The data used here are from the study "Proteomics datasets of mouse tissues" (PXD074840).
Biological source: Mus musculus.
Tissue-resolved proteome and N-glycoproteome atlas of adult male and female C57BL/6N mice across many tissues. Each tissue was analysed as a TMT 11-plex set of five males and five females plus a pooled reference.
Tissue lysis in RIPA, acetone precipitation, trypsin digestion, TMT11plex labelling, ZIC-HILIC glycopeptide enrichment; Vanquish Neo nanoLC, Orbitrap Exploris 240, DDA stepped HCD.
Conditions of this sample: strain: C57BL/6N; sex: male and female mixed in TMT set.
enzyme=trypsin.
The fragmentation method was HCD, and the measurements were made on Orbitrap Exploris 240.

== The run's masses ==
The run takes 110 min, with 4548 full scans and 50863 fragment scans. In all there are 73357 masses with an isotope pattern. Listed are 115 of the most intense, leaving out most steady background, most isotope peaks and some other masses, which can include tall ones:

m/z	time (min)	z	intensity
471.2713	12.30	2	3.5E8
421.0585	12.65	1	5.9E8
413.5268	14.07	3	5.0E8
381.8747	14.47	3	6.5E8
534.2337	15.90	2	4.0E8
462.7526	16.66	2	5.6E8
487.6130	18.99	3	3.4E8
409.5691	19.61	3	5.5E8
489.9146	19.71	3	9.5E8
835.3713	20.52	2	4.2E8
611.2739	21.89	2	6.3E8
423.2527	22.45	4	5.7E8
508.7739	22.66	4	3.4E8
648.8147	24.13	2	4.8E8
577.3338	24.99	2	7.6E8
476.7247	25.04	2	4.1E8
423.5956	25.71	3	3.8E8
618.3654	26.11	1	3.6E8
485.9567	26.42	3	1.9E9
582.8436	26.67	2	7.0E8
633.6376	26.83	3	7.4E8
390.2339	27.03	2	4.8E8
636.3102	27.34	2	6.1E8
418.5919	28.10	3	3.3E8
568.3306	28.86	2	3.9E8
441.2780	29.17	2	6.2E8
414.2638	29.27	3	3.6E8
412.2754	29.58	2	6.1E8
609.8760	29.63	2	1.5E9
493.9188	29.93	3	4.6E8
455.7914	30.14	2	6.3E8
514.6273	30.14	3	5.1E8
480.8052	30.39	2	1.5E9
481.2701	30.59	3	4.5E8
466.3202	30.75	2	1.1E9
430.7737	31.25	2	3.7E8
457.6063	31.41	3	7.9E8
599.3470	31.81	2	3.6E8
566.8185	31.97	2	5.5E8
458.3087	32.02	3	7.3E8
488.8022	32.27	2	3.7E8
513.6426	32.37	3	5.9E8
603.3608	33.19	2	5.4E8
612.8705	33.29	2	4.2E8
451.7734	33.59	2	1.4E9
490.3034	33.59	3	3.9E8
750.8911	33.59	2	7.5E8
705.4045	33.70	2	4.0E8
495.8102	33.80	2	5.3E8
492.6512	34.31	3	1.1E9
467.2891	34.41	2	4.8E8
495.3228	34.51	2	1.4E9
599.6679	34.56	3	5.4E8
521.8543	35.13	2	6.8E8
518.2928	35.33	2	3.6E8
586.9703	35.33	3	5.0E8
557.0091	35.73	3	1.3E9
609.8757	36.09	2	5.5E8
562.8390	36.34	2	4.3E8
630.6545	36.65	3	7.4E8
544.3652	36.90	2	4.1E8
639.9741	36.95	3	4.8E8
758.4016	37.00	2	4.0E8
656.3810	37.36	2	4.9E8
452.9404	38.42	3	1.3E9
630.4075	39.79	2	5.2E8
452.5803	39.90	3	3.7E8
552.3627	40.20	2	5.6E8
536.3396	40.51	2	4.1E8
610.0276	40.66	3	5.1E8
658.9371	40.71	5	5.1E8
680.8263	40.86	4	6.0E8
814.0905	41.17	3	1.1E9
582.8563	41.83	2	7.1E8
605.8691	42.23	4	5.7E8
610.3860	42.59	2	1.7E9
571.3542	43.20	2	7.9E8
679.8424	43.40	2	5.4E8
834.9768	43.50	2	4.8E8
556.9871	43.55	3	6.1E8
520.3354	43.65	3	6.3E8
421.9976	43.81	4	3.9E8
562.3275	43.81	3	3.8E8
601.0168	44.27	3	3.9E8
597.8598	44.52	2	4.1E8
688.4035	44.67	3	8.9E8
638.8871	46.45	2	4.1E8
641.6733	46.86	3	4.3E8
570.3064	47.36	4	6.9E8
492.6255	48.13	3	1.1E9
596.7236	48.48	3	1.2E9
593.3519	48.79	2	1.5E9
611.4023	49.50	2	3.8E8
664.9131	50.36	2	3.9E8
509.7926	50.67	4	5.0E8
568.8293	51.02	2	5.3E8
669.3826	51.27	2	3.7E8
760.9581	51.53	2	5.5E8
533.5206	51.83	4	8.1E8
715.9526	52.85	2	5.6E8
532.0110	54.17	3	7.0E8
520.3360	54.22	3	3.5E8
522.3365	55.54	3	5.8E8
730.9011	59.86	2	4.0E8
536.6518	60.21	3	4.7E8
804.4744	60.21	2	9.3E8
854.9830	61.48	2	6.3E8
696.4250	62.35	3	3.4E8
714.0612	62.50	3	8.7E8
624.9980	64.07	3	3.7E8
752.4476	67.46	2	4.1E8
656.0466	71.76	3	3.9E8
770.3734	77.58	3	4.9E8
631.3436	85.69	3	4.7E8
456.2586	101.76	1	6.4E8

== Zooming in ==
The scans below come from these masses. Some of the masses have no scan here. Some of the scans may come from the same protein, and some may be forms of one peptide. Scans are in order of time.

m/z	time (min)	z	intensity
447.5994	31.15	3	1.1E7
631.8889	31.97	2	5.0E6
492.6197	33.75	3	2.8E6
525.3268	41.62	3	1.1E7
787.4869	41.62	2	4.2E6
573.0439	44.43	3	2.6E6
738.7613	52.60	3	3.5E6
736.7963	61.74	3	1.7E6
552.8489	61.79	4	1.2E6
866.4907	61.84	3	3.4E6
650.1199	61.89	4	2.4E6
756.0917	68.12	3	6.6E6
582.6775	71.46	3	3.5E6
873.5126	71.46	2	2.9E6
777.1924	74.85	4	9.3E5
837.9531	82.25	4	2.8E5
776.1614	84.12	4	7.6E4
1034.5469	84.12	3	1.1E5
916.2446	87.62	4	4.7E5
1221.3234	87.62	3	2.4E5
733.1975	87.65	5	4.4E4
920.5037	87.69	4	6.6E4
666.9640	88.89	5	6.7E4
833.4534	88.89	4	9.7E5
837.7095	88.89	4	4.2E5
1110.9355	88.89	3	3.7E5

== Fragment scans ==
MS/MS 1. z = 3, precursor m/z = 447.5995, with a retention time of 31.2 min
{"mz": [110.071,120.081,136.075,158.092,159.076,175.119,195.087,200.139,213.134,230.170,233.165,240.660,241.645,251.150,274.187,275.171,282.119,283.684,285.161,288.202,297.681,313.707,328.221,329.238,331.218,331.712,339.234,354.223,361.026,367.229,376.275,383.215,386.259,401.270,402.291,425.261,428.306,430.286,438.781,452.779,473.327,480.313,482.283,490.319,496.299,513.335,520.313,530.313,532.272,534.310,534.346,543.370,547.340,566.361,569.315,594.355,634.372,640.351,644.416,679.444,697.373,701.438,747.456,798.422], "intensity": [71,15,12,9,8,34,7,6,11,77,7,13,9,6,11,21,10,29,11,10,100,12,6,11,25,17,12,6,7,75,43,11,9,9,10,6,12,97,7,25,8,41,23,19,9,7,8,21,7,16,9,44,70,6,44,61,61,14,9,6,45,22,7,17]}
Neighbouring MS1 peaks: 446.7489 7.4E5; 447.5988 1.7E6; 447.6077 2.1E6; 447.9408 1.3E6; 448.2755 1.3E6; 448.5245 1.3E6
Shortlist:
  (tmt)-TVLTGASGHLR	99%
Source protein: Complement C3 (C3, P01027)
Matched peaks: y1 (175.119), y2 (288.202), y3 (425.261), y3++ (213.134), y4 (482.283), y4++ (241.645), y5 (569.315), y5++ (285.161), y6 (640.351), y7 (697.373), y8 (798.422), b1 (331.218), b2 (430.286), b3 (543.370), b4 (644.416), b5 (701.438), y1-NH3 (158.092), a2 (402.291), SGH internal (282.119), Imm-H (110.071), intact tag (230.170)
Looks chimeric with: (tmt)-HLNLSGNK(tmt), charge 3, m/z 447.61; its peaks: y1 (376.275), b2 (480.313), y2 (490.319), y3 (547.340), b3 (594.355), y4 (634.372), y5 (747.456)

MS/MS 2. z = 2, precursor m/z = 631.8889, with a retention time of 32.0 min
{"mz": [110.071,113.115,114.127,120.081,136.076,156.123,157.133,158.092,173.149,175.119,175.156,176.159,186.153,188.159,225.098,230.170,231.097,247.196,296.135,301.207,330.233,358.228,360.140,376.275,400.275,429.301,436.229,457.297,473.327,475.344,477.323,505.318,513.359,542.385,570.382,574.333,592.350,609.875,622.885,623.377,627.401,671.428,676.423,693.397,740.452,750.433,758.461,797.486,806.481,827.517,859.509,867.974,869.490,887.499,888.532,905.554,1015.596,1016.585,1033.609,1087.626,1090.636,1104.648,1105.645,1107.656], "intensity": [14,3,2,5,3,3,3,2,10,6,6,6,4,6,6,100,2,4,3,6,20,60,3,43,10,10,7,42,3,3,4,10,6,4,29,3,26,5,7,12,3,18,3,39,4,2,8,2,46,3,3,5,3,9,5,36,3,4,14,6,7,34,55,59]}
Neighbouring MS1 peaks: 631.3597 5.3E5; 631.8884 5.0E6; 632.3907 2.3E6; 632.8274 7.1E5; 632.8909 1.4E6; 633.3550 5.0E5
Shortlist:
  (tmt)-QVLTSEK(tmt)	99%
Source protein: Complement C3 (C3, P01027)
Matched peaks: y1 (376.275), y2 (505.318), y3 (592.350), y4 (693.397), y5 (806.481), y6 (905.554), b1 (358.228), b2 (457.297), b3 (570.382), b4 (671.428), b5 (758.461), b6 (887.499), b5-H2O (740.452), b6-H2O (869.490), a1 (330.233), a2 (429.301), a3 (542.385), a6 (859.509), precursor-H2O++ (622.885), precursor-NH3++ (623.377), intact tag (230.170)

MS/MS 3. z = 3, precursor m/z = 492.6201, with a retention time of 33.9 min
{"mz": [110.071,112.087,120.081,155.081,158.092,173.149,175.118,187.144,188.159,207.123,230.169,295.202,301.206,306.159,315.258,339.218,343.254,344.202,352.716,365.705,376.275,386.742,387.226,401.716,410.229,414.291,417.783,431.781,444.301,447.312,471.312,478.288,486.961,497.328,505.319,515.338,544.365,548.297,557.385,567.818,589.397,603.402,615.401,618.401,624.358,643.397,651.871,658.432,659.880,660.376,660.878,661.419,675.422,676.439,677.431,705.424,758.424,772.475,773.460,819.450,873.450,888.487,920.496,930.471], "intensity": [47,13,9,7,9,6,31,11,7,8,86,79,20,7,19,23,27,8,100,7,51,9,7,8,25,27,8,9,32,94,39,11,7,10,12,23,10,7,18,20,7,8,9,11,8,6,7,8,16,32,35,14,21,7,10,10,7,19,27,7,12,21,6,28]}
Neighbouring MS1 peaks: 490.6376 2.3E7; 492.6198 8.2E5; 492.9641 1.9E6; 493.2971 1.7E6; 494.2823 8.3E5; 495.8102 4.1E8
Shortlist:
  (tmt)-ALTQDDGVAK(tmt)	99%
Source protein: Complement C3 (C3, P01027)
Matched peaks: y1 (376.275), y2 (447.312), y4 (603.402), b1 (301.206), b2 (414.291), b3 (515.338), b4 (643.397), b5 (758.424), b6 (873.450), b7 (930.471), b3-H2O (497.328), a4 (615.401), intact tag (230.169)

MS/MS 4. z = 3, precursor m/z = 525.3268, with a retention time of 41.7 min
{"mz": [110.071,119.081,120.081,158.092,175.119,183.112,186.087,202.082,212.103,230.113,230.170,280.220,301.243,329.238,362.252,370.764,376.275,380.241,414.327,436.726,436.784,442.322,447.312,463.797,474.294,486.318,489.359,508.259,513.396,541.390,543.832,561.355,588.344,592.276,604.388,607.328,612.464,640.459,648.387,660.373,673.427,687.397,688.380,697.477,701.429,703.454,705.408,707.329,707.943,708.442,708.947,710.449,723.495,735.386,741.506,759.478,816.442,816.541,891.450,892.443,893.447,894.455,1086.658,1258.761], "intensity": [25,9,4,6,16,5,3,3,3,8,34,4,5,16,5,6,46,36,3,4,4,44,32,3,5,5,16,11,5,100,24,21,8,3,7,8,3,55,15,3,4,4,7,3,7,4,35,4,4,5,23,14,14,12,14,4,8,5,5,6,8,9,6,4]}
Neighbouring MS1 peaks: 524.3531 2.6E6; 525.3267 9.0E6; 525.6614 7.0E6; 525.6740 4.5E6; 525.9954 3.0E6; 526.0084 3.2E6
Shortlist:
  (tmt)-VLVVTQGSNAK(tmt)	99%
Source protein: Complement C3 (C3, P01027)
Matched peaks: y1 (376.275), y2 (447.312), y3 (561.355), y4 (648.387), y5 (705.408), b1 (329.238), b2 (442.322), b3 (541.390), b4 (640.459), b5 (741.506), y5-H2O (687.397), y5-NH3 (688.380), y6-NH3 (816.442), b5-H2O (723.495), a1 (301.243), a2 (414.327), a3 (513.396), a4 (612.464), QG-CO internal (158.092), QG internal (186.087), SN internal (202.082), TQ-H2O internal (212.103), TQ internal (230.113), intact tag (230.170)

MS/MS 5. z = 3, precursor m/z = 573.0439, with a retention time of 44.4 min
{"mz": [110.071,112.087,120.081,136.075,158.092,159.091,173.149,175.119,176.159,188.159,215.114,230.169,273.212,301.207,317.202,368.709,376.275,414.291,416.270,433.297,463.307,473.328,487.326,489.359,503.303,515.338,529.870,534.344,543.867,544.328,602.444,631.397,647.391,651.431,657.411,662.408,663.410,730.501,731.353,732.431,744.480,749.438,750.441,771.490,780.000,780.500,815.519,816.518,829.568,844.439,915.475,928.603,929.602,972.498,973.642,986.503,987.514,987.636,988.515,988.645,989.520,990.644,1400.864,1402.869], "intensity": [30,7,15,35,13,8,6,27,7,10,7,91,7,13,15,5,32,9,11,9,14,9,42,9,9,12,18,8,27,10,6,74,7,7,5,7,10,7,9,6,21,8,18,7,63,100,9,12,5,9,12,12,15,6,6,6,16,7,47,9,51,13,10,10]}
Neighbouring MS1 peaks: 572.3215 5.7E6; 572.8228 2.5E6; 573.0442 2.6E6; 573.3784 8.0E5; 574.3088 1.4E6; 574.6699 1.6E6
Shortlist:
  (tmt)-SVSIK(tmt)IPASK(tmt)	99%
Source protein: Complement C3 (C3, P01027)
Matched peaks: y1 (376.275), y2 (463.307), y3 (534.344), y4 (631.397), y5 (744.480), y8++ (651.431), b1 (317.202), b2 (416.270), b3 (503.303), b5 (973.642), b5++ (487.326), b6++ (543.867), intact tag (230.169)

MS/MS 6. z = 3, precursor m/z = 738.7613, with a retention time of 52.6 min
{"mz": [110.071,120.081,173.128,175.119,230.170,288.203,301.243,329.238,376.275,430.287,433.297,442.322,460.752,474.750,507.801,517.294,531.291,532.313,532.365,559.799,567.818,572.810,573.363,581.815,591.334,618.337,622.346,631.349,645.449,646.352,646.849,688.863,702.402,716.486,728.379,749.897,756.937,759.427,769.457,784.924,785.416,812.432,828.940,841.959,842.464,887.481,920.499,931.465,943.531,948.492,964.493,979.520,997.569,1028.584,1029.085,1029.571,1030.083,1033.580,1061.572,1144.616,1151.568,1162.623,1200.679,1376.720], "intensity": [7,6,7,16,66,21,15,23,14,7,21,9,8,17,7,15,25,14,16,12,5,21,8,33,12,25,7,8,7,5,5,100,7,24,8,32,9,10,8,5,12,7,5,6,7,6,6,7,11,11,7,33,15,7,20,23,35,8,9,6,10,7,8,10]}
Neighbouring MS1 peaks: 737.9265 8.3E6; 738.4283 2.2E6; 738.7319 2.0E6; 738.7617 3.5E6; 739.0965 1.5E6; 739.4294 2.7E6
Shortlist:
  (tmt)-VLMEGVRPSNADALVGK(tmt)	99%
Source protein: Complement C3 (C3, P01027)
Matched peaks: y1 (376.275), y2 (433.297), y3 (532.365), y4 (645.449), y5 (716.486), y10 (1200.679), y13++ (756.937), b1 (329.238), b2 (442.322), b3 (573.363), b4 (702.402), b5 (759.427), b7++ (507.801), b12++ (749.897), b13++ (785.416), b14++ (841.959), b7-NH3 (997.569), b9-NH3++ (591.334), a1 (301.243), intact tag (230.170), b14++ M+1 (842.464)

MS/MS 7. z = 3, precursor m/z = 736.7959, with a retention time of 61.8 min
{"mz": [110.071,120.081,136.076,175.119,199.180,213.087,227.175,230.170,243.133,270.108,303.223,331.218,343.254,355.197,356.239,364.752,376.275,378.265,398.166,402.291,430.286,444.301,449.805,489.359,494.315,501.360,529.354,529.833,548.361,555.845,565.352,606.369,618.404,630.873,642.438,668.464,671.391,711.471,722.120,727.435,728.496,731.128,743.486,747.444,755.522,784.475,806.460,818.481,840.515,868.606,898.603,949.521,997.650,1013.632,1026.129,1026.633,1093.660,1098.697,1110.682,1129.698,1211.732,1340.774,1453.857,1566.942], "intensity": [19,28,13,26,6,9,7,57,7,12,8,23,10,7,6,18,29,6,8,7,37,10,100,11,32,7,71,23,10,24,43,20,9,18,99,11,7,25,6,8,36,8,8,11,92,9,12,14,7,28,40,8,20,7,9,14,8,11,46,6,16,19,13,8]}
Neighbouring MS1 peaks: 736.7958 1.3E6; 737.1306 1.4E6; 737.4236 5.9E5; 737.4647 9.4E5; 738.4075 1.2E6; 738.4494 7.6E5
Shortlist:
  (tmt)-TVVILIETPDGIPVK(tmt)R	99%
Source protein: Complement C3 (C3, P01027)
Matched peaks: y1 (175.119), y4 (728.496), y4++ (364.752), y6 (898.603), y6++ (449.805), y7 (1013.632), y8 (1110.682), y8++ (555.845), y9 (1211.732), y9++ (606.369), y10 (1340.774), y11 (1453.857), y11++ (727.435), y12 (1566.942), y13++ (840.515), b1 (331.218), b2 (430.286), b3 (529.354), b4 (642.438), b5 (755.522), b6 (868.606), b7 (997.650), b8 (1098.697), y4-NH3 (711.471), y4-NH3++ (356.239), y8-NH3 (1093.660), a1 (303.223), a2 (402.291), a3 (501.360), IL-CO internal (199.180), PD internal (213.087), IL internal (227.175), IE internal (243.133), PDG internal (270.108), intact tag (230.170)

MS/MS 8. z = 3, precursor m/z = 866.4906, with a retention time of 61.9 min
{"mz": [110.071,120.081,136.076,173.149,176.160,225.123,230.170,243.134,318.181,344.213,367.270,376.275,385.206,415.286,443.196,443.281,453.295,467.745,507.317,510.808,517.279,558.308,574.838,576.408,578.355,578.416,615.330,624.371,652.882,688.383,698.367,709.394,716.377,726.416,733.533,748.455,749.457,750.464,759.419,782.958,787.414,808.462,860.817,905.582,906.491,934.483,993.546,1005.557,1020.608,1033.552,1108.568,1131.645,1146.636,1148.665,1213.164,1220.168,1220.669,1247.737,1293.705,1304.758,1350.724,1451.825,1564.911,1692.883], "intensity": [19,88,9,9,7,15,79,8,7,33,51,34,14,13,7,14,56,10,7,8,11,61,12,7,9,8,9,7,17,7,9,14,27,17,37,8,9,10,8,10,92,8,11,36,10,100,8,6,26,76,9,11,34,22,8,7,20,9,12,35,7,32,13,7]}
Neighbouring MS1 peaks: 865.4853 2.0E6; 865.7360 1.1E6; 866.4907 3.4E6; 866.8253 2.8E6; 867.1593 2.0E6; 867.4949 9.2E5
Shortlist:
  (tmt)-NVDGTAFVIFGVQDGDK(tmt)K(tmt)	99%
Source protein: Complement C3 (C3, P01027)
Matched peaks: y1 (376.275), y2 (733.533), y2++ (367.270), y4 (905.582), y4++ (453.295), y5 (1020.608), y5++ (510.808), y6 (1148.665), y6++ (574.838), y7 (1247.737), y7++ (624.371), y8 (1304.758), y8++ (652.882), y9 (1451.825), y9++ (726.416), y10 (1564.911), y10++ (782.958), b1 (344.213), b2 (443.281), b3 (558.308), b4 (615.330), b5 (716.377), b6 (787.414), b7 (934.483), b8 (1033.552), b9 (1146.636), b10 (1293.705), b11 (1350.724), b14 (1692.883), y6-NH3 (1131.645), b5-H2O (698.367), a2 (415.286), a5 (688.383), a6 (759.419), a7 (906.491), a8 (1005.557), precursor-NH3+++ (860.817), AFV internal (318.181), Imm-F (120.081), intact tag (230.170)

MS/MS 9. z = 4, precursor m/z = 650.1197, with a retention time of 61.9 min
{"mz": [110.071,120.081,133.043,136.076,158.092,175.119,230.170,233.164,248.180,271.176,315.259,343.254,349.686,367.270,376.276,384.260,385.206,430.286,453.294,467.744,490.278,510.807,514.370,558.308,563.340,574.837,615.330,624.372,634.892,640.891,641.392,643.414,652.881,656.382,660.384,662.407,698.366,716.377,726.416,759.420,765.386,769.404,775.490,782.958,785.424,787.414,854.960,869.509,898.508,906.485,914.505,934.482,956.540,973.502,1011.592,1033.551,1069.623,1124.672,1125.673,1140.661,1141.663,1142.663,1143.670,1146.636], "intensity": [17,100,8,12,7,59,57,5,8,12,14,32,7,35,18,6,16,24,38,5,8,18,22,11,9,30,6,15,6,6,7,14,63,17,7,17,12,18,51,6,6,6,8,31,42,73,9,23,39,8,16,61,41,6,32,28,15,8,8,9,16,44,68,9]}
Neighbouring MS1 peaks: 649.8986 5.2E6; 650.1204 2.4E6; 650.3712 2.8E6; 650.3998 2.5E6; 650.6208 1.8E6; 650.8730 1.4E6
The same neutral mass as scan 8, at another charge and at about the same time. The peaks in common include scan 8's y2++, y4++, y5++, y6++, y7++, y8++, y9++ and y10++.
Shortlist:
  (tmt)-NVDGTAFVIFGVQDGDK(tmt)K(tmt)	99%
Source protein: Complement C3 (C3, P01027)
Matched peaks: y1 (376.276), y2++ (367.270), y4++ (453.294), y5++ (510.807), y6++ (574.837), y7++ (624.372), y8++ (652.881), y9++ (726.416), y10++ (782.958), b3 (558.308), b4 (615.330), b5 (716.377), b6 (787.414), b7 (934.482), b8 (1033.551), b9 (1146.636), b5-H2O (698.366), b6-H2O (769.404), a6 (759.420), a7 (906.485), Imm-F (120.081), intact tag (230.170)
Looks chimeric with: (tmt)-LSPEELLLR, charge 2, m/z 649.90; its peaks: y1 (175.119), b2 (430.286), y4 (514.370), y5 (643.414), b4 (656.382), b5 (785.424), y7 (869.509), b6 (898.508), y8 (956.540), b7 (1011.592), b8 (1124.672)

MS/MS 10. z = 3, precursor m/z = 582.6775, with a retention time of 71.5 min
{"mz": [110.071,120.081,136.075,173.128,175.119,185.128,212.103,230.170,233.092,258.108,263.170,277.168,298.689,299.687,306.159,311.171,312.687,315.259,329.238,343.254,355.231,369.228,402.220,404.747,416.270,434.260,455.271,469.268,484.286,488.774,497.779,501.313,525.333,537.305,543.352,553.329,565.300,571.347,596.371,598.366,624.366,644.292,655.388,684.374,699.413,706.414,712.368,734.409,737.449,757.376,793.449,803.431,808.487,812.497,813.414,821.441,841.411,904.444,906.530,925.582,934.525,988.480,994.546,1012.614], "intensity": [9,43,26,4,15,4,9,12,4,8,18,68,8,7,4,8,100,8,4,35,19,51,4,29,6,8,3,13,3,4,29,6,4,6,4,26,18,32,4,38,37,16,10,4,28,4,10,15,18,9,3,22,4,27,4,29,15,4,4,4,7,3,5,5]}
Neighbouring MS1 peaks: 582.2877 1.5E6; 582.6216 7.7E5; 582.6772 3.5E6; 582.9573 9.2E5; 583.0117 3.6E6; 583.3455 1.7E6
Shortlist:
  (tmt)-IPMYSIITPNVLR	99%
Source protein: Complement C3 (C3, P01027)
Matched peaks: y1 (175.119), y4 (501.313), y5 (598.366), y5++ (299.687), y6 (699.413), y7 (812.497), y8 (925.582), y9 (1012.614), b1 (343.254), b3 (571.347), b4 (734.409), b5 (821.441), b6 (934.525), y4-NH3 (484.286), b5-H2O (803.431), a1 (315.259), a3 (543.352), a4 (706.414), a5 (793.449), a6 (906.530), PNV internal (311.171), Imm-Y (136.075), intact tag (230.170)

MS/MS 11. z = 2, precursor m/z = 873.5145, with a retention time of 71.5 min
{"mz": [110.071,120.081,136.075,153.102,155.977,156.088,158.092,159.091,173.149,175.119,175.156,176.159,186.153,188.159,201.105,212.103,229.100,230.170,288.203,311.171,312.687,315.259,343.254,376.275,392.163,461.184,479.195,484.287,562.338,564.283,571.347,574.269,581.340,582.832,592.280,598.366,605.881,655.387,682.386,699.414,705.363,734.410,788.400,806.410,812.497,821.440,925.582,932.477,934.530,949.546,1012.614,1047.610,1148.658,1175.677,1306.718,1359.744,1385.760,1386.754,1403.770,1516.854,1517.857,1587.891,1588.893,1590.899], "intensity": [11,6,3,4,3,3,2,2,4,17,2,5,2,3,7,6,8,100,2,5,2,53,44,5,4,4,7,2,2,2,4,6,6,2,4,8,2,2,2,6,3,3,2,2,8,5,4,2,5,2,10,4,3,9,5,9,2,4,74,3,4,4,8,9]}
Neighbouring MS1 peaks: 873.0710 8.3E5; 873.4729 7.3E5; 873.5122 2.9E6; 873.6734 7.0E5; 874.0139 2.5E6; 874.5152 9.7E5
The same neutral mass as scan 10, in a different charge state and at about the same time. Shared peaks include scan 10's b5, b6, y1, y5, y6, y7, y8 and y9.
Shortlist:
  (tmt)-IPMYSIITPNVLR	99%
Source protein: Complement C3 (C3, P01027)
Matched peaks: y1 (175.119), y2 (288.203), y5 (598.366), y6 (699.414), y7 (812.497), y8 (925.582), y9 (1012.614), y10 (1175.677), y11 (1306.718), y12 (1403.770), b1 (343.254), b3 (571.347), b4 (734.410), b5 (821.440), b6 (934.530), b7 (1047.610), b8 (1148.658), b10 (1359.744), y1-NH3 (158.092), y4-NH3 (484.287), y5-NH3 (581.340), y6-NH3 (682.386), y12-H2O (1385.760), y12-NH3 (1386.754), a1 (315.259), PM-CO internal (201.105), PN internal (212.103), PM internal (229.100), PNV internal (311.171), PMY internal (392.163), PMYS internal (479.195), PMYSI internal (592.280), PMYSII internal (705.363), Imm-Y (136.075), intact tag (230.170)

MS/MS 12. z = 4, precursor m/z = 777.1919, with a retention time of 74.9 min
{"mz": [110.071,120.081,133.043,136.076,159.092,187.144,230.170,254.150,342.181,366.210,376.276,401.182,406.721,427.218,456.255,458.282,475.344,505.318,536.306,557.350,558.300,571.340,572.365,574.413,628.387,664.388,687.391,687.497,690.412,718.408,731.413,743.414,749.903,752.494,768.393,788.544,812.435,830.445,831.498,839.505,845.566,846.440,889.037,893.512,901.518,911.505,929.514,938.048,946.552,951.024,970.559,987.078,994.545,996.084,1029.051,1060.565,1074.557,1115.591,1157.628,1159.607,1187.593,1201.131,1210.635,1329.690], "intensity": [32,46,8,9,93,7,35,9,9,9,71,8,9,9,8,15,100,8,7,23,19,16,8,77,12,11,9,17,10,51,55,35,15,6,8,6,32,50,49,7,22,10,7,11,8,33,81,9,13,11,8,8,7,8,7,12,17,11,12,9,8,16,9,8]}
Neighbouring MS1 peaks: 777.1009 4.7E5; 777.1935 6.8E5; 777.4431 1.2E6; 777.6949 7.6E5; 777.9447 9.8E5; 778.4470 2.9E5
Shortlist:
  (tmt)-EVVADSVWVDVK(tmt)DSC(cam)IGTLVVK(tmt)	99%
Source protein: Complement C3 (C3, P01027)
Matched peaks: y1 (376.276), y2 (475.344), y3 (574.413), y4 (687.497), y5 (788.544), y6 (845.566), y11++ (839.505), y12++ (889.037), y13++ (946.552), y14++ (996.084), y14+++ (664.388), b2 (458.282), b3 (557.350), b4 (628.387), b5 (743.414), b6 (830.445), b7 (929.514), b8 (1115.591), b10 (1329.690), b12++ (893.512), b13++ (951.024), b14++ (994.545), b15++ (1074.557), b17++ (1159.607), y14-H2O++ (987.078), b6-H2O (812.435), b7-H2O (911.505), b18-H2O++ (1201.131), a7 (901.518), WVD internal (401.182), DVK(tmt) internal (572.365), DVK(tmt)D internal (687.391), Imm-C(cam) (133.043), Imm-W (159.092), intact tag (230.170)

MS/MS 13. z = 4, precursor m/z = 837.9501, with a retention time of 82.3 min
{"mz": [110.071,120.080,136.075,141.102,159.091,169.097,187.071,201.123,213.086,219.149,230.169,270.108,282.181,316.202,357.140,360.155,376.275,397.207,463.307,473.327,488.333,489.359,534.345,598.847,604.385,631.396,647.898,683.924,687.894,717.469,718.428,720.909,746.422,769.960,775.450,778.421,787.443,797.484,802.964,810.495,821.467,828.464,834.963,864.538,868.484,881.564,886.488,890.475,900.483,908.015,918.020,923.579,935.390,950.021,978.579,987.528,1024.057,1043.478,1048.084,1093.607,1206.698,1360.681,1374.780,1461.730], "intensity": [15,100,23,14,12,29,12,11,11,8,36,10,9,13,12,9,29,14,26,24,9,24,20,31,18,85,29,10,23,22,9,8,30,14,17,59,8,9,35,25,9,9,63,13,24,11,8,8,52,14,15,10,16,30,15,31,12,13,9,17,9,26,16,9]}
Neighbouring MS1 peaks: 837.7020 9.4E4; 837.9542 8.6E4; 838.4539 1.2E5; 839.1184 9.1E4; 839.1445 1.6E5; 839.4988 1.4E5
Shortlist:
  (tmt)-FFK(tmt)PAM(ox)PFDLMVFVTNPDGSPASK(tmt) at M+2	60%
  (tmt)-FFK(tmt)PAM(ox)PFDLMVFVTN(deam)PDGSPASK(tmt) at M+1	25%
  (tmt)-FFK(tmt)P(ox)AMPFDLMVFVTNPDGSPASK(tmt) at M+2	10%
Source protein: Complement C3 (C3, P01027)
Matched peaks (first sequence): y1 (376.275), y2 (463.307), y3 (534.345), y4 (631.396), y4++ (316.202), y5 (718.428), y6 (775.450), y7 (890.475), y8 (987.528), b3 (881.564), b6++ (598.847), b8++ (720.909), b9++ (778.421), b10++ (834.963), b11++ (900.483), b12++ (950.021), b3-NH3 (864.538), PA-CO internal (141.102), PA internal (169.097), VT internal (201.123), PD internal (213.086), PDG internal (270.108), PDGS internal (357.140), PFD internal (360.155), Imm-F (120.080), intact tag (230.169)

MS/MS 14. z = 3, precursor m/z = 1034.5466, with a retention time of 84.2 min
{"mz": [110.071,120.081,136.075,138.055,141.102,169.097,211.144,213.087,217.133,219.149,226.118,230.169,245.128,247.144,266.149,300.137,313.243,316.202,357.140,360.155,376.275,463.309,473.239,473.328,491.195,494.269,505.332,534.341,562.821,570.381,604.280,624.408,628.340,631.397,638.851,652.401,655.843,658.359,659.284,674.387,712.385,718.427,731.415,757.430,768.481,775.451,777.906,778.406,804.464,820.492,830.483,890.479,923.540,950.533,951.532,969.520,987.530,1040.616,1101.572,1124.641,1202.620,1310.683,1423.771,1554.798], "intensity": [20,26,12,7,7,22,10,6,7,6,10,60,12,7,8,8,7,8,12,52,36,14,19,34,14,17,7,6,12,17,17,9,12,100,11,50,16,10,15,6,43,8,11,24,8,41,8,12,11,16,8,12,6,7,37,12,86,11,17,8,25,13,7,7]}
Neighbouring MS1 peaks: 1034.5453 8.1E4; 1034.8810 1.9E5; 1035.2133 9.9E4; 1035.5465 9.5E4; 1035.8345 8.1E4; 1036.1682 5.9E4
Shortlist:
  FFK(tmt)PAMPFDLMVFVTNPDGSPASK(tmt)	99%
Source protein: Complement C3 (C3, P01027)
Matched peaks: y1 (376.275), y2 (463.309), y3 (534.341), y4 (631.397), y4++ (316.202), y5 (718.427), y6 (775.451), y7 (890.479), y8 (987.530), y8++ (494.269), y9 (1101.572), y10 (1202.620), b3 (652.401), b5 (820.492), b6 (951.532), b9 (1310.683), b9++ (655.843), b10 (1423.771), b10++ (712.385), b11 (1554.798), b11++ (777.906), y8-H2O (969.520), a3 (624.408), a6 (923.540), PA-CO internal (141.102), PA internal (169.097), PD internal (213.087), PF-CO internal (217.133), VF-CO internal (219.149), PF internal (245.128), VF internal (247.144), PAM internal (300.137), PDGS internal (357.140), PFD internal (360.155), PFDL internal (473.239), MPFD internal (491.195), FK(tmt) internal (505.332), PFDLM internal (604.280), PAMPFD internal (659.284), Imm-F (120.081), intact tag (230.169), b11++ M+1 (778.406)

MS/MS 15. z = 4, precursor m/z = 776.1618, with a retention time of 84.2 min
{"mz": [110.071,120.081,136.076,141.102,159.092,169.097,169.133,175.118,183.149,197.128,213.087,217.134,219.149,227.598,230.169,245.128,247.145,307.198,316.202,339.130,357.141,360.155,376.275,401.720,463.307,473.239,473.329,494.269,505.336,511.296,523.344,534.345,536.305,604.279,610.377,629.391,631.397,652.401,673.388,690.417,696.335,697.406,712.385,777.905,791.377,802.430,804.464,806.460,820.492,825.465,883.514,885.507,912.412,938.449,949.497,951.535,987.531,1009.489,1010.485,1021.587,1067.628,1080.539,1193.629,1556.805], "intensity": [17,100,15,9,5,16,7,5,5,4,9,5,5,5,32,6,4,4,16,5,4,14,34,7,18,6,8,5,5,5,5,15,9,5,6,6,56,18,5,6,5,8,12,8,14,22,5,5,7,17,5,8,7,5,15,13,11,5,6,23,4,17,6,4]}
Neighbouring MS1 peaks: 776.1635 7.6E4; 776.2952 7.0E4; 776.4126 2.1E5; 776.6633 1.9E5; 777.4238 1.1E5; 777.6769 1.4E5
The same neutral mass as scan 14, at another charge and at about the same time. Shared peaks include that scan's b11++, y1, y2, y3, y4, y4++, y8 and y8++.
Shortlist:
  FFK(tmt)PAMPFDLMVFVTNPDGSPASK(tmt)	90%
Source protein: Complement C3 (C3, P01027)
Matched peaks: y1 (376.275), y2 (463.307), y3 (534.345), y4 (631.397), y4++ (316.202), y8 (987.531), y8++ (494.269), b3 (652.401), b5 (820.492), b6 (951.535), b10++ (712.385), b11++ (777.905), y4-H2O++ (307.198), PA-CO internal (141.102), PA internal (169.097), PD internal (213.087), PF-CO internal (217.134), VF-CO internal (219.149), PF internal (245.128), VF internal (247.145), PDGS internal (357.141), PFD internal (360.155), PFDL internal (473.239), FK(tmt) internal (505.336), PFDLM internal (604.279), Imm-F (120.081), intact tag (230.169)

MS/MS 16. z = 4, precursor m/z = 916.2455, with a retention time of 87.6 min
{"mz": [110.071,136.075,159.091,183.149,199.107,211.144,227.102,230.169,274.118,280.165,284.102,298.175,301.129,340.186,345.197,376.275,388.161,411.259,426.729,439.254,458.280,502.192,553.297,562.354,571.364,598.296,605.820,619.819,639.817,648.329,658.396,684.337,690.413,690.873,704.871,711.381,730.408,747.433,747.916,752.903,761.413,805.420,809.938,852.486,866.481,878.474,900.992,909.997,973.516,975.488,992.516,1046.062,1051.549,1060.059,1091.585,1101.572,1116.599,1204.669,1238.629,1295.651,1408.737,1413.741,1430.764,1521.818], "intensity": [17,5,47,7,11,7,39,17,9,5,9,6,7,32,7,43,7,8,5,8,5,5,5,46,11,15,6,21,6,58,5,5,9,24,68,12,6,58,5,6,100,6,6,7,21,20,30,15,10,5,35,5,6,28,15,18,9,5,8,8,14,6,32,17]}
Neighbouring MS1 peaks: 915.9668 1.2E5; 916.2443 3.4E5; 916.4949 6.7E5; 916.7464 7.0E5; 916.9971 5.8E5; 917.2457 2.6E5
Shortlist:
  (tmt)-DILSSNNQHGILPLSWNIPELVNMGQWK(tmt)	99%
Source protein: Complement C3 (C3, P01027)
Matched peaks: y1 (376.275), y2 (562.354), y3 (690.413), y4 (747.433), y5 (878.474), y6 (992.516), y7 (1091.585), y8 (1204.669), y10 (1430.764), b1 (345.197), b2 (458.280), b3 (571.364), b4 (658.396), b7 (973.516), b8 (1101.572), b9 (1238.629), b9++ (619.819), b10 (1295.651), b10++ (648.329), b11 (1408.737), b11++ (704.871), b12 (1521.818), b12++ (761.413), b13++ (809.938), b14++ (866.481), b15++ (909.997), b17++ (1060.059), b18++ (1116.599), y4-NH3 (730.408), y6-NH3 (975.488), y10-NH3 (1413.741), b10-NH3++ (639.817), b12-NH3++ (752.903), b15-H2O++ (900.992), b17-NH3++ (1051.549), LP-CO internal (183.149), PE-CO internal (199.107), LP internal (211.144), PE internal (227.102), SW internal (274.118), PLS-H2O internal (280.165), PLS internal (298.175), WN internal (301.129), IPE internal (340.186), SWN internal (388.161), LPLS internal (411.259), PELV internal (439.254), PELVN internal (553.297), PLSWN internal (598.296), PELVNM internal (684.337), PLSWNI internal (711.381), Imm-H (110.071), Imm-W (159.091), intact tag (230.169)

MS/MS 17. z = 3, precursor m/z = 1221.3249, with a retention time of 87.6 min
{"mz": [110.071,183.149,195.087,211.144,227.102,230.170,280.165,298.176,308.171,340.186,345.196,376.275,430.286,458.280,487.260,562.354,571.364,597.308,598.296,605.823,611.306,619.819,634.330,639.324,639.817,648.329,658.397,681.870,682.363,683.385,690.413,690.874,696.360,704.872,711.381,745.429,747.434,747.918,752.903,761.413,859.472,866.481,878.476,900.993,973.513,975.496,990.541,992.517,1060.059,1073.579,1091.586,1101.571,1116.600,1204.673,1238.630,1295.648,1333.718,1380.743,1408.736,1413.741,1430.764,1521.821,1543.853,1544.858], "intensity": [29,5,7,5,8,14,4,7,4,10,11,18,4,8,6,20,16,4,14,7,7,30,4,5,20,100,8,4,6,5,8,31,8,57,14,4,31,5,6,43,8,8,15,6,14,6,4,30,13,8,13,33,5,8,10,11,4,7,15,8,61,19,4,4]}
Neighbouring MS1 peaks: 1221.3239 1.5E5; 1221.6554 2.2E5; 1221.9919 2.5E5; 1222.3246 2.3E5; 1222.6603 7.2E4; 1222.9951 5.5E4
The same neutral mass as scan 16, at another charge and at about the same time. Recurring here: scan 16's y2, y3, y4, y5, y6, y7, y8 and y10.
Shortlist:
  (tmt)-DILSSNNQHGILPLSWNIPELVNMGQWK(tmt)	99%
Source protein: Complement C3 (C3, P01027)
Matched peaks: y1 (376.275), y2 (562.354), y3 (690.413), y4 (747.434), y5 (878.476), y6 (992.517), y7 (1091.586), y8 (1204.673), y9 (1333.718), y10 (1430.764), y11 (1543.853), b1 (345.196), b2 (458.280), b3 (571.364), b4 (658.397), b5 (745.429), b6 (859.472), b7 (973.513), b8 (1101.571), b9 (1238.630), b9++ (619.819), b10 (1295.648), b10++ (648.329), b11 (1408.736), b11++ (704.872), b12 (1521.821), b12++ (761.413), b14++ (866.481), b17++ (1060.059), b18++ (1116.600), y6-NH3 (975.496), y10-NH3 (1413.741), b9-NH3++ (611.306), b10-H2O++ (639.324), b10-NH3++ (639.817), b11-NH3++ (696.360), b12-NH3++ (752.903), b15-H2O++ (900.993), a2 (430.286), a8 (1073.579), a11 (1380.743), LP-CO internal (183.149), HG internal (195.087), LP internal (211.144), PE internal (227.102), PLS-H2O internal (280.165), PLS internal (298.176), HGI internal (308.171), IPE internal (340.186), PLSWN internal (598.296), PLSWNI internal (711.381), Imm-H (110.071), intact tag (230.170), y11 M+1 (1544.858)

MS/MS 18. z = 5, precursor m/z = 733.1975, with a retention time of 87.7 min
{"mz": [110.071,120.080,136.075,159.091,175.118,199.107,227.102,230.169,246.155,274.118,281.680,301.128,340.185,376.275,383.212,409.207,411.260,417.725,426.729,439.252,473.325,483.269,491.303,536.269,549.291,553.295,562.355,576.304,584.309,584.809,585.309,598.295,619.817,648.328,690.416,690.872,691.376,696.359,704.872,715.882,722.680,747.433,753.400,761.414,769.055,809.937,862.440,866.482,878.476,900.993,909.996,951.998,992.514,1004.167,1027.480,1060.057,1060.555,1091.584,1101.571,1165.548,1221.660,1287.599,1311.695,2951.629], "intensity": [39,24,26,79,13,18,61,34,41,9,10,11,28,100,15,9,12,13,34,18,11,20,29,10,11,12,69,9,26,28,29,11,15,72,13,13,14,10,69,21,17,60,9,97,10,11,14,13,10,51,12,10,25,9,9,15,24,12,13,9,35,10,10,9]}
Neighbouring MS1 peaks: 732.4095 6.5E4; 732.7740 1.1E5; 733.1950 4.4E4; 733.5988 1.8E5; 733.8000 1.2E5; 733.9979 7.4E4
Same neutral mass as scan 17, in a different charge state and at about the same time. Recurring here: that scan's b17++, y1, y2, y3, y4, y5, y6 and y7.
Shortlist:
  (tmt)-DILSSNNQHGILPLSWNIPELVNMGQWK(tmt)	99%
Source protein: Complement C3 (C3, P01027)
Matched peaks: y1 (376.275), y2 (562.355), y2++ (281.680), y3 (690.416), y4 (747.433), y5 (878.476), y6 (992.514), y7 (1091.584), y10++ (715.882), b8 (1101.571), b9++ (619.817), b10++ (648.328), b11++ (704.872), b12++ (761.414), b13++ (809.937), b14++ (866.482), b15++ (909.996), b17++ (1060.057), b11-NH3++ (696.359), b15-H2O++ (900.993), PE-CO internal (199.107), PE internal (227.102), SW internal (274.118), WN internal (301.128), IPE internal (340.185), LPLS internal (411.260), PELV internal (439.252), PELVN internal (553.295), PLSWN internal (598.295), Imm-H (110.071), Imm-W (159.091), intact tag (230.169), b17++ M+1 (1060.555)

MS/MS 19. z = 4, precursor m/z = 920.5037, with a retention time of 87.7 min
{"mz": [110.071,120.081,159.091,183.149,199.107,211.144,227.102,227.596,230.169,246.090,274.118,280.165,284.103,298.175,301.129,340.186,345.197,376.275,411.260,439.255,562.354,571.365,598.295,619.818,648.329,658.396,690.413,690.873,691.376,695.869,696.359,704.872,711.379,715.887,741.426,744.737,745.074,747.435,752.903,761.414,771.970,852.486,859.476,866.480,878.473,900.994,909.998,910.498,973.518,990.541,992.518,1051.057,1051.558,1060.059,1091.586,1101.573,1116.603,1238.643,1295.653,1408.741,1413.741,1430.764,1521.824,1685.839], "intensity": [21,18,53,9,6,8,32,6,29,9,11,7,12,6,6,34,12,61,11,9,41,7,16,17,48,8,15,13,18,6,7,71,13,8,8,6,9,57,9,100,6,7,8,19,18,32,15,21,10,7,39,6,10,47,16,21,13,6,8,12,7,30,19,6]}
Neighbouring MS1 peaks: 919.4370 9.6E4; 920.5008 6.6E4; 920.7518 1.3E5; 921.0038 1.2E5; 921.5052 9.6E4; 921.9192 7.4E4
Shortlist:
  (tmt)-DILSSNNQHGILPLSWNIP(ox)ELVNMGQWK(tmt) at M+1	60%
  (tmt)-DILSSNNQHGILPLSW(ox)NIPELVNMGQWK(tmt) at M+1	30%
The peaks do not settle the modification site.
Source protein: Complement C3 (C3, P01027)
Matched peaks (first sequence): y1 (376.275), y2 (562.354), y3 (690.413), y4 (747.435), y5 (878.473), y6 (992.518), y7 (1091.586), b1 (345.197), b3 (571.365), b4 (658.396), b6 (859.476), b7 (973.518), b8 (1101.573), b9++ (619.818), b10 (1295.653), b10++ (648.329), b11 (1408.741), b11++ (704.872), b12 (1521.824), b12++ (761.414), b14++ (866.480), b15++ (909.998), b17++ (1060.059), b18++ (1116.603), b11-H2O++ (695.869), b11-NH3++ (696.359), b12-NH3++ (752.903), b15-H2O++ (900.994), b17-H2O++ (1051.057), LP-CO internal (183.149), LP internal (211.144), NM internal (246.090), SW internal (274.118), PLS-H2O internal (280.165), PLS internal (298.175), WN internal (301.129), LPLS internal (411.260), PLSWN internal (598.295), PLSWNI internal (711.379), Imm-H (110.071), Imm-W (159.091), intact tag (230.169), b15++ M+1 (910.498), b17-H2O++ M+1 (1051.558)

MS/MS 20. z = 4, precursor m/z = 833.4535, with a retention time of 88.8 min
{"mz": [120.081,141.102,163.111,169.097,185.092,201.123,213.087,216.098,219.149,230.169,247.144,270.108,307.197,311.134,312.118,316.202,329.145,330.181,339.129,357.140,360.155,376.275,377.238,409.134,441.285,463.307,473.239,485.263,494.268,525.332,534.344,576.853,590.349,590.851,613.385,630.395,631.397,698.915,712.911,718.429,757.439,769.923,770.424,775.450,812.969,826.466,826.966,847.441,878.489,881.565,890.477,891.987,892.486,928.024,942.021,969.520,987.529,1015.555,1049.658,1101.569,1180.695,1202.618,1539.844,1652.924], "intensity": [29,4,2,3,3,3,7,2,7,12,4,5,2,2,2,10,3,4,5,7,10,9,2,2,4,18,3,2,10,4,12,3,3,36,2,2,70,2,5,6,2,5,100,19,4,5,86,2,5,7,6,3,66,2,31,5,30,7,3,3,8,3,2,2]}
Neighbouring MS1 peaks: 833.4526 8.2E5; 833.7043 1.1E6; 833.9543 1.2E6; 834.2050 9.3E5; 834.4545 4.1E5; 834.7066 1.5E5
Relative to scan 15, this peptide measures about 229.17 Da heavier. Shared peaks include scan 15's y1, y2, y3, y4, y4++, y8 and y8++. Moved by the same mass, divided by the ion's charge: that scan's b3 to 881.565, b5 to 1049.658, b6 to 1180.695, b10++ to 826.966, b11++ to 892.486.
Shortlist:
  (tmt)-FFK(tmt)PAMPFDLMVFVTNPDGSPASK(tmt)	99%
Source protein: Complement C3 (C3, P01027)
Matched peaks: y1 (376.275), y2 (463.307), y3 (534.344), y4 (631.397), y4++ (316.202), y5 (718.429), y6 (775.450), y7 (890.477), y8 (987.529), y8++ (494.268), y9 (1101.569), y10 (1202.618), b1 (377.238), b3 (881.565), b3++ (441.285), b5 (1049.658), b5++ (525.332), b6 (1180.695), b6++ (590.851), b8++ (712.911), b9 (1539.844), b9++ (770.424), b10 (1652.924), b10++ (826.966), b11++ (892.486), b12++ (942.021), b13++ (1015.555), y4-H2O (613.385), y4-H2O++ (307.197), y6-H2O (757.439), y8-H2O (969.520), y8-H2O++ (485.263), PA-CO internal (141.102), PA internal (169.097), SP internal (185.092), VT internal (201.123), PD internal (213.087), TN internal (216.098), VF-CO internal (219.149), VF internal (247.144), PDG internal (270.108), PDGS internal (357.140), PFD internal (360.155), PFDL internal (473.239), Imm-F (120.081), intact tag (230.169)

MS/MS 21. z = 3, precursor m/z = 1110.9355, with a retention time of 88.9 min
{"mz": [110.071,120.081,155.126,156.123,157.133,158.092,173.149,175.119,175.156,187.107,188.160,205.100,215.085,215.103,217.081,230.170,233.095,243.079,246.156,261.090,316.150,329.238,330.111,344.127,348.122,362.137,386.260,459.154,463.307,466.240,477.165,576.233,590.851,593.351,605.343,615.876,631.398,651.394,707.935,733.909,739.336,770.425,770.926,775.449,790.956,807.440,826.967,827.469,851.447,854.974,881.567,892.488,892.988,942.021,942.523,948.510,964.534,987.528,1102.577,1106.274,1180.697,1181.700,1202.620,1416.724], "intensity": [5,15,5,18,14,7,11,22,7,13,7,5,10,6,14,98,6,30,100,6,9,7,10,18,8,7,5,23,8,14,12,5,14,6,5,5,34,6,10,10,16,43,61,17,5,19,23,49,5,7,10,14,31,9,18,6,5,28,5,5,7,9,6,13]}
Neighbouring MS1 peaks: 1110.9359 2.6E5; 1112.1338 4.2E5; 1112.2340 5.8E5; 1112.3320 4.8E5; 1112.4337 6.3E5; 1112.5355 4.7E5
Same neutral mass as scan 20, at another charge and at about the same time. The peaks in common include scan 20's b10++, b11++, b12++, y2, y4, y6, y8 and y10.
Shortlist:
  (tmt)-FFK(tmt)PAMPFDLMVFVTNPDGSPASK(tmt)	90%
Source protein: Complement C3 (C3, P01027)
Matched peaks: y2 (463.307), y4 (631.398), y6 (775.449), y8 (987.528), y10 (1202.620), b3 (881.567), b6 (1180.697), b6++ (590.851), b9++ (770.425), b10++ (826.967), b11++ (892.488), b12++ (942.021), Imm-F (120.081), intact tag (230.170), b9++ M+1 (770.926), b12++ M+1 (942.523), b6 M+1 (1181.700)

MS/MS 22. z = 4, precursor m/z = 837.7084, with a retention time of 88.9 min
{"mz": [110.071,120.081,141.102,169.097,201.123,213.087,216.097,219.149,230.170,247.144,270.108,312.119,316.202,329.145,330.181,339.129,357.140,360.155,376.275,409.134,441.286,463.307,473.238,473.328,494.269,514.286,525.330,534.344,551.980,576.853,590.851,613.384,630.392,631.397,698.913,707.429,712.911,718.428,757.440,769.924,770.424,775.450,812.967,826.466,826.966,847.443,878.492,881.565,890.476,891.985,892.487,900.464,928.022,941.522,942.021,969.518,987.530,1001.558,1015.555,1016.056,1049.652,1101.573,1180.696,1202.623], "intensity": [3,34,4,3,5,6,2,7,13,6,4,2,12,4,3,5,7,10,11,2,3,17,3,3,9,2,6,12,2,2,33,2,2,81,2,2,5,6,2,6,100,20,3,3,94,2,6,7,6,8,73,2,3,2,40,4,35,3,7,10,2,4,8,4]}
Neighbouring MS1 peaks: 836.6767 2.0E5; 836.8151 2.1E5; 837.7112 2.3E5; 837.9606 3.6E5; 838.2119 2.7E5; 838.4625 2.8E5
Shortlist:
  (tmt)-FFK(tmt)PAMPFDLM(ox)VFVTNPDGSPASK(tmt) at M+1	90%
Source protein: Complement C3 (C3, P01027)
Matched peaks: y1 (376.275), y2 (463.307), y3 (534.344), y4 (631.397), y4++ (316.202), y5 (718.428), y6 (775.450), y7 (890.476), y8 (987.530), y8++ (494.269), y9 (1101.573), y10 (1202.623), b3 (881.565), b3++ (441.286), b5 (1049.652), b5++ (525.330), b6 (1180.696), b6++ (590.851), b8++ (712.911), b9++ (770.424), b10++ (826.966), y4-H2O (613.384), y6-H2O (757.440), y8-H2O (969.518), PA-CO internal (141.102), PA internal (169.097), VT internal (201.123), PD internal (213.087), TN internal (216.097), VF-CO internal (219.149), VF internal (247.144), PDG internal (270.108), PDGS internal (357.140), PFD internal (360.155), PFDL internal (473.238), Imm-F (120.081), intact tag (230.170)

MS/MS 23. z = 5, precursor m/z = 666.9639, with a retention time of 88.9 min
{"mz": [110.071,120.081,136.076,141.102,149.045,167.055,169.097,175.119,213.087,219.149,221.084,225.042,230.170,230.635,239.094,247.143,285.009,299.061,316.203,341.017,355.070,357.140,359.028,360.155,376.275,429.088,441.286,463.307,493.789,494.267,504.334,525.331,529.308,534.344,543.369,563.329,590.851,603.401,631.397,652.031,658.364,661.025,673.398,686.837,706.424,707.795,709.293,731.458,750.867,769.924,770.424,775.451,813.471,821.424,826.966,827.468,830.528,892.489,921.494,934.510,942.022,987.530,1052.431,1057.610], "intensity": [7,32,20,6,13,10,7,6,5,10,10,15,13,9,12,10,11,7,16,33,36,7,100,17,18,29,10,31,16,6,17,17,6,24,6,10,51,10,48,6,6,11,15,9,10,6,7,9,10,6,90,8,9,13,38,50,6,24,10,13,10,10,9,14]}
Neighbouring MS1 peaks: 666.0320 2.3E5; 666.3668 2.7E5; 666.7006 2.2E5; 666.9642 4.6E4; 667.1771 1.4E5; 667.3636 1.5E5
The same neutral mass as scan 21, in a different charge state and at about the same time. Shared peaks include that scan's b9++, b10++, b11++, b12++, y2, y4, y6 and y8.
Shortlist:
  (tmt)-FFK(tmt)PAMPFDLMVFVTNPDGSPASK(tmt)	99%
Source protein: Complement C3 (C3, P01027)
Matched peaks: y1 (376.275), y2 (463.307), y3 (534.344), y4 (631.397), y4++ (316.203), y6 (775.451), y8 (987.530), y8++ (494.267), b3++ (441.286), b5++ (525.331), b6++ (590.851), b9++ (770.424), b10++ (826.966), b11++ (892.489), b12++ (942.022), PDGS internal (357.140), PFD internal (360.155), Imm-F (120.081), intact tag (230.170), b10++ M+1 (827.468)

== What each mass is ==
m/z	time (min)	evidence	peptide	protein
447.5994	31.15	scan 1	(tmt)-TVLTGASGHLR	C3
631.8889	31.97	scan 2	(tmt)-QVLTSEK(tmt)	C3
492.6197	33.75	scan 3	(tmt)-ALTQDDGVAK(tmt)	C3
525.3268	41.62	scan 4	(tmt)-VLVVTQGSNAK(tmt)	C3
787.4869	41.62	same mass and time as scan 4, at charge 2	(tmt)-VLVVTQGSNAK(tmt)	C3
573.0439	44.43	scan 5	(tmt)-SVSIK(tmt)IPASK(tmt)	C3
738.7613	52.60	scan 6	(tmt)-VLMEGVRPSNADALVGK(tmt)	C3
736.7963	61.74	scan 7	(tmt)-TVVILIETPDGIPVK(tmt)R	C3
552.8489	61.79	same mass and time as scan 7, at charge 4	(tmt)-TVVILIETPDGIPVK(tmt)R	C3
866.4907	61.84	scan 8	(tmt)-NVDGTAFVIFGVQDGDK(tmt)K(tmt)	C3
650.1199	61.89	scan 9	(tmt)-NVDGTAFVIFGVQDGDK(tmt)K(tmt)	C3
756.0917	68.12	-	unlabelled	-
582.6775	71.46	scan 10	(tmt)-IPMYSIITPNVLR	C3
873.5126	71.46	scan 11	(tmt)-IPMYSIITPNVLR	C3
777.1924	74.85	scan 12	(tmt)-EVVADSVWVDVK(tmt)DSC(cam)IGTLVVK(tmt)	C3
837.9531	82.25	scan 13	(tmt)-FFK(tmt)PAM(ox)PFDLMVFVTNPDGSPASK(tmt) at M+2 (modification uncertain)	C3
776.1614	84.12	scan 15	FFK(tmt)PAMPFDLMVFVTNPDGSPASK(tmt)	C3
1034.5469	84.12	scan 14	FFK(tmt)PAMPFDLMVFVTNPDGSPASK(tmt)	C3
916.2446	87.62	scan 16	(tmt)-DILSSNNQHGILPLSWNIPELVNMGQWK(tmt)	C3
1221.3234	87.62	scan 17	(tmt)-DILSSNNQHGILPLSWNIPELVNMGQWK(tmt)	C3
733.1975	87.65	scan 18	(tmt)-DILSSNNQHGILPLSWNIPELVNMGQWK(tmt)	C3
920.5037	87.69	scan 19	(tmt)-DILSSNNQHGILPLSWNIP(ox)ELVNMGQWK(tmt) at M+1 (site uncertain)	C3
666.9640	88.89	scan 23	(tmt)-FFK(tmt)PAMPFDLMVFVTNPDGSPASK(tmt)	C3
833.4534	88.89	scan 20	(tmt)-FFK(tmt)PAMPFDLMVFVTNPDGSPASK(tmt)	C3
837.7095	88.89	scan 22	(tmt)-FFK(tmt)PAMPFDLM(ox)VFVTNPDGSPASK(tmt) at M+1	C3
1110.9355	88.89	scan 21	(tmt)-FFK(tmt)PAMPFDLMVFVTNPDGSPASK(tmt)	C3

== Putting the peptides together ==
- Scans 1, 2, 3, 4, 5, 6, 7, 8, 9, 10, 11, 12, 13, 14, 15, 16, 17, 18, 19, 20, 21, 22 and 23: 12 peptides of Complement C3 (C3, P01027). These scans cover residues 25-37, 68-95, 163-206, 265-282, 307-323, 364-408 and 545-566 of its 1663 residues.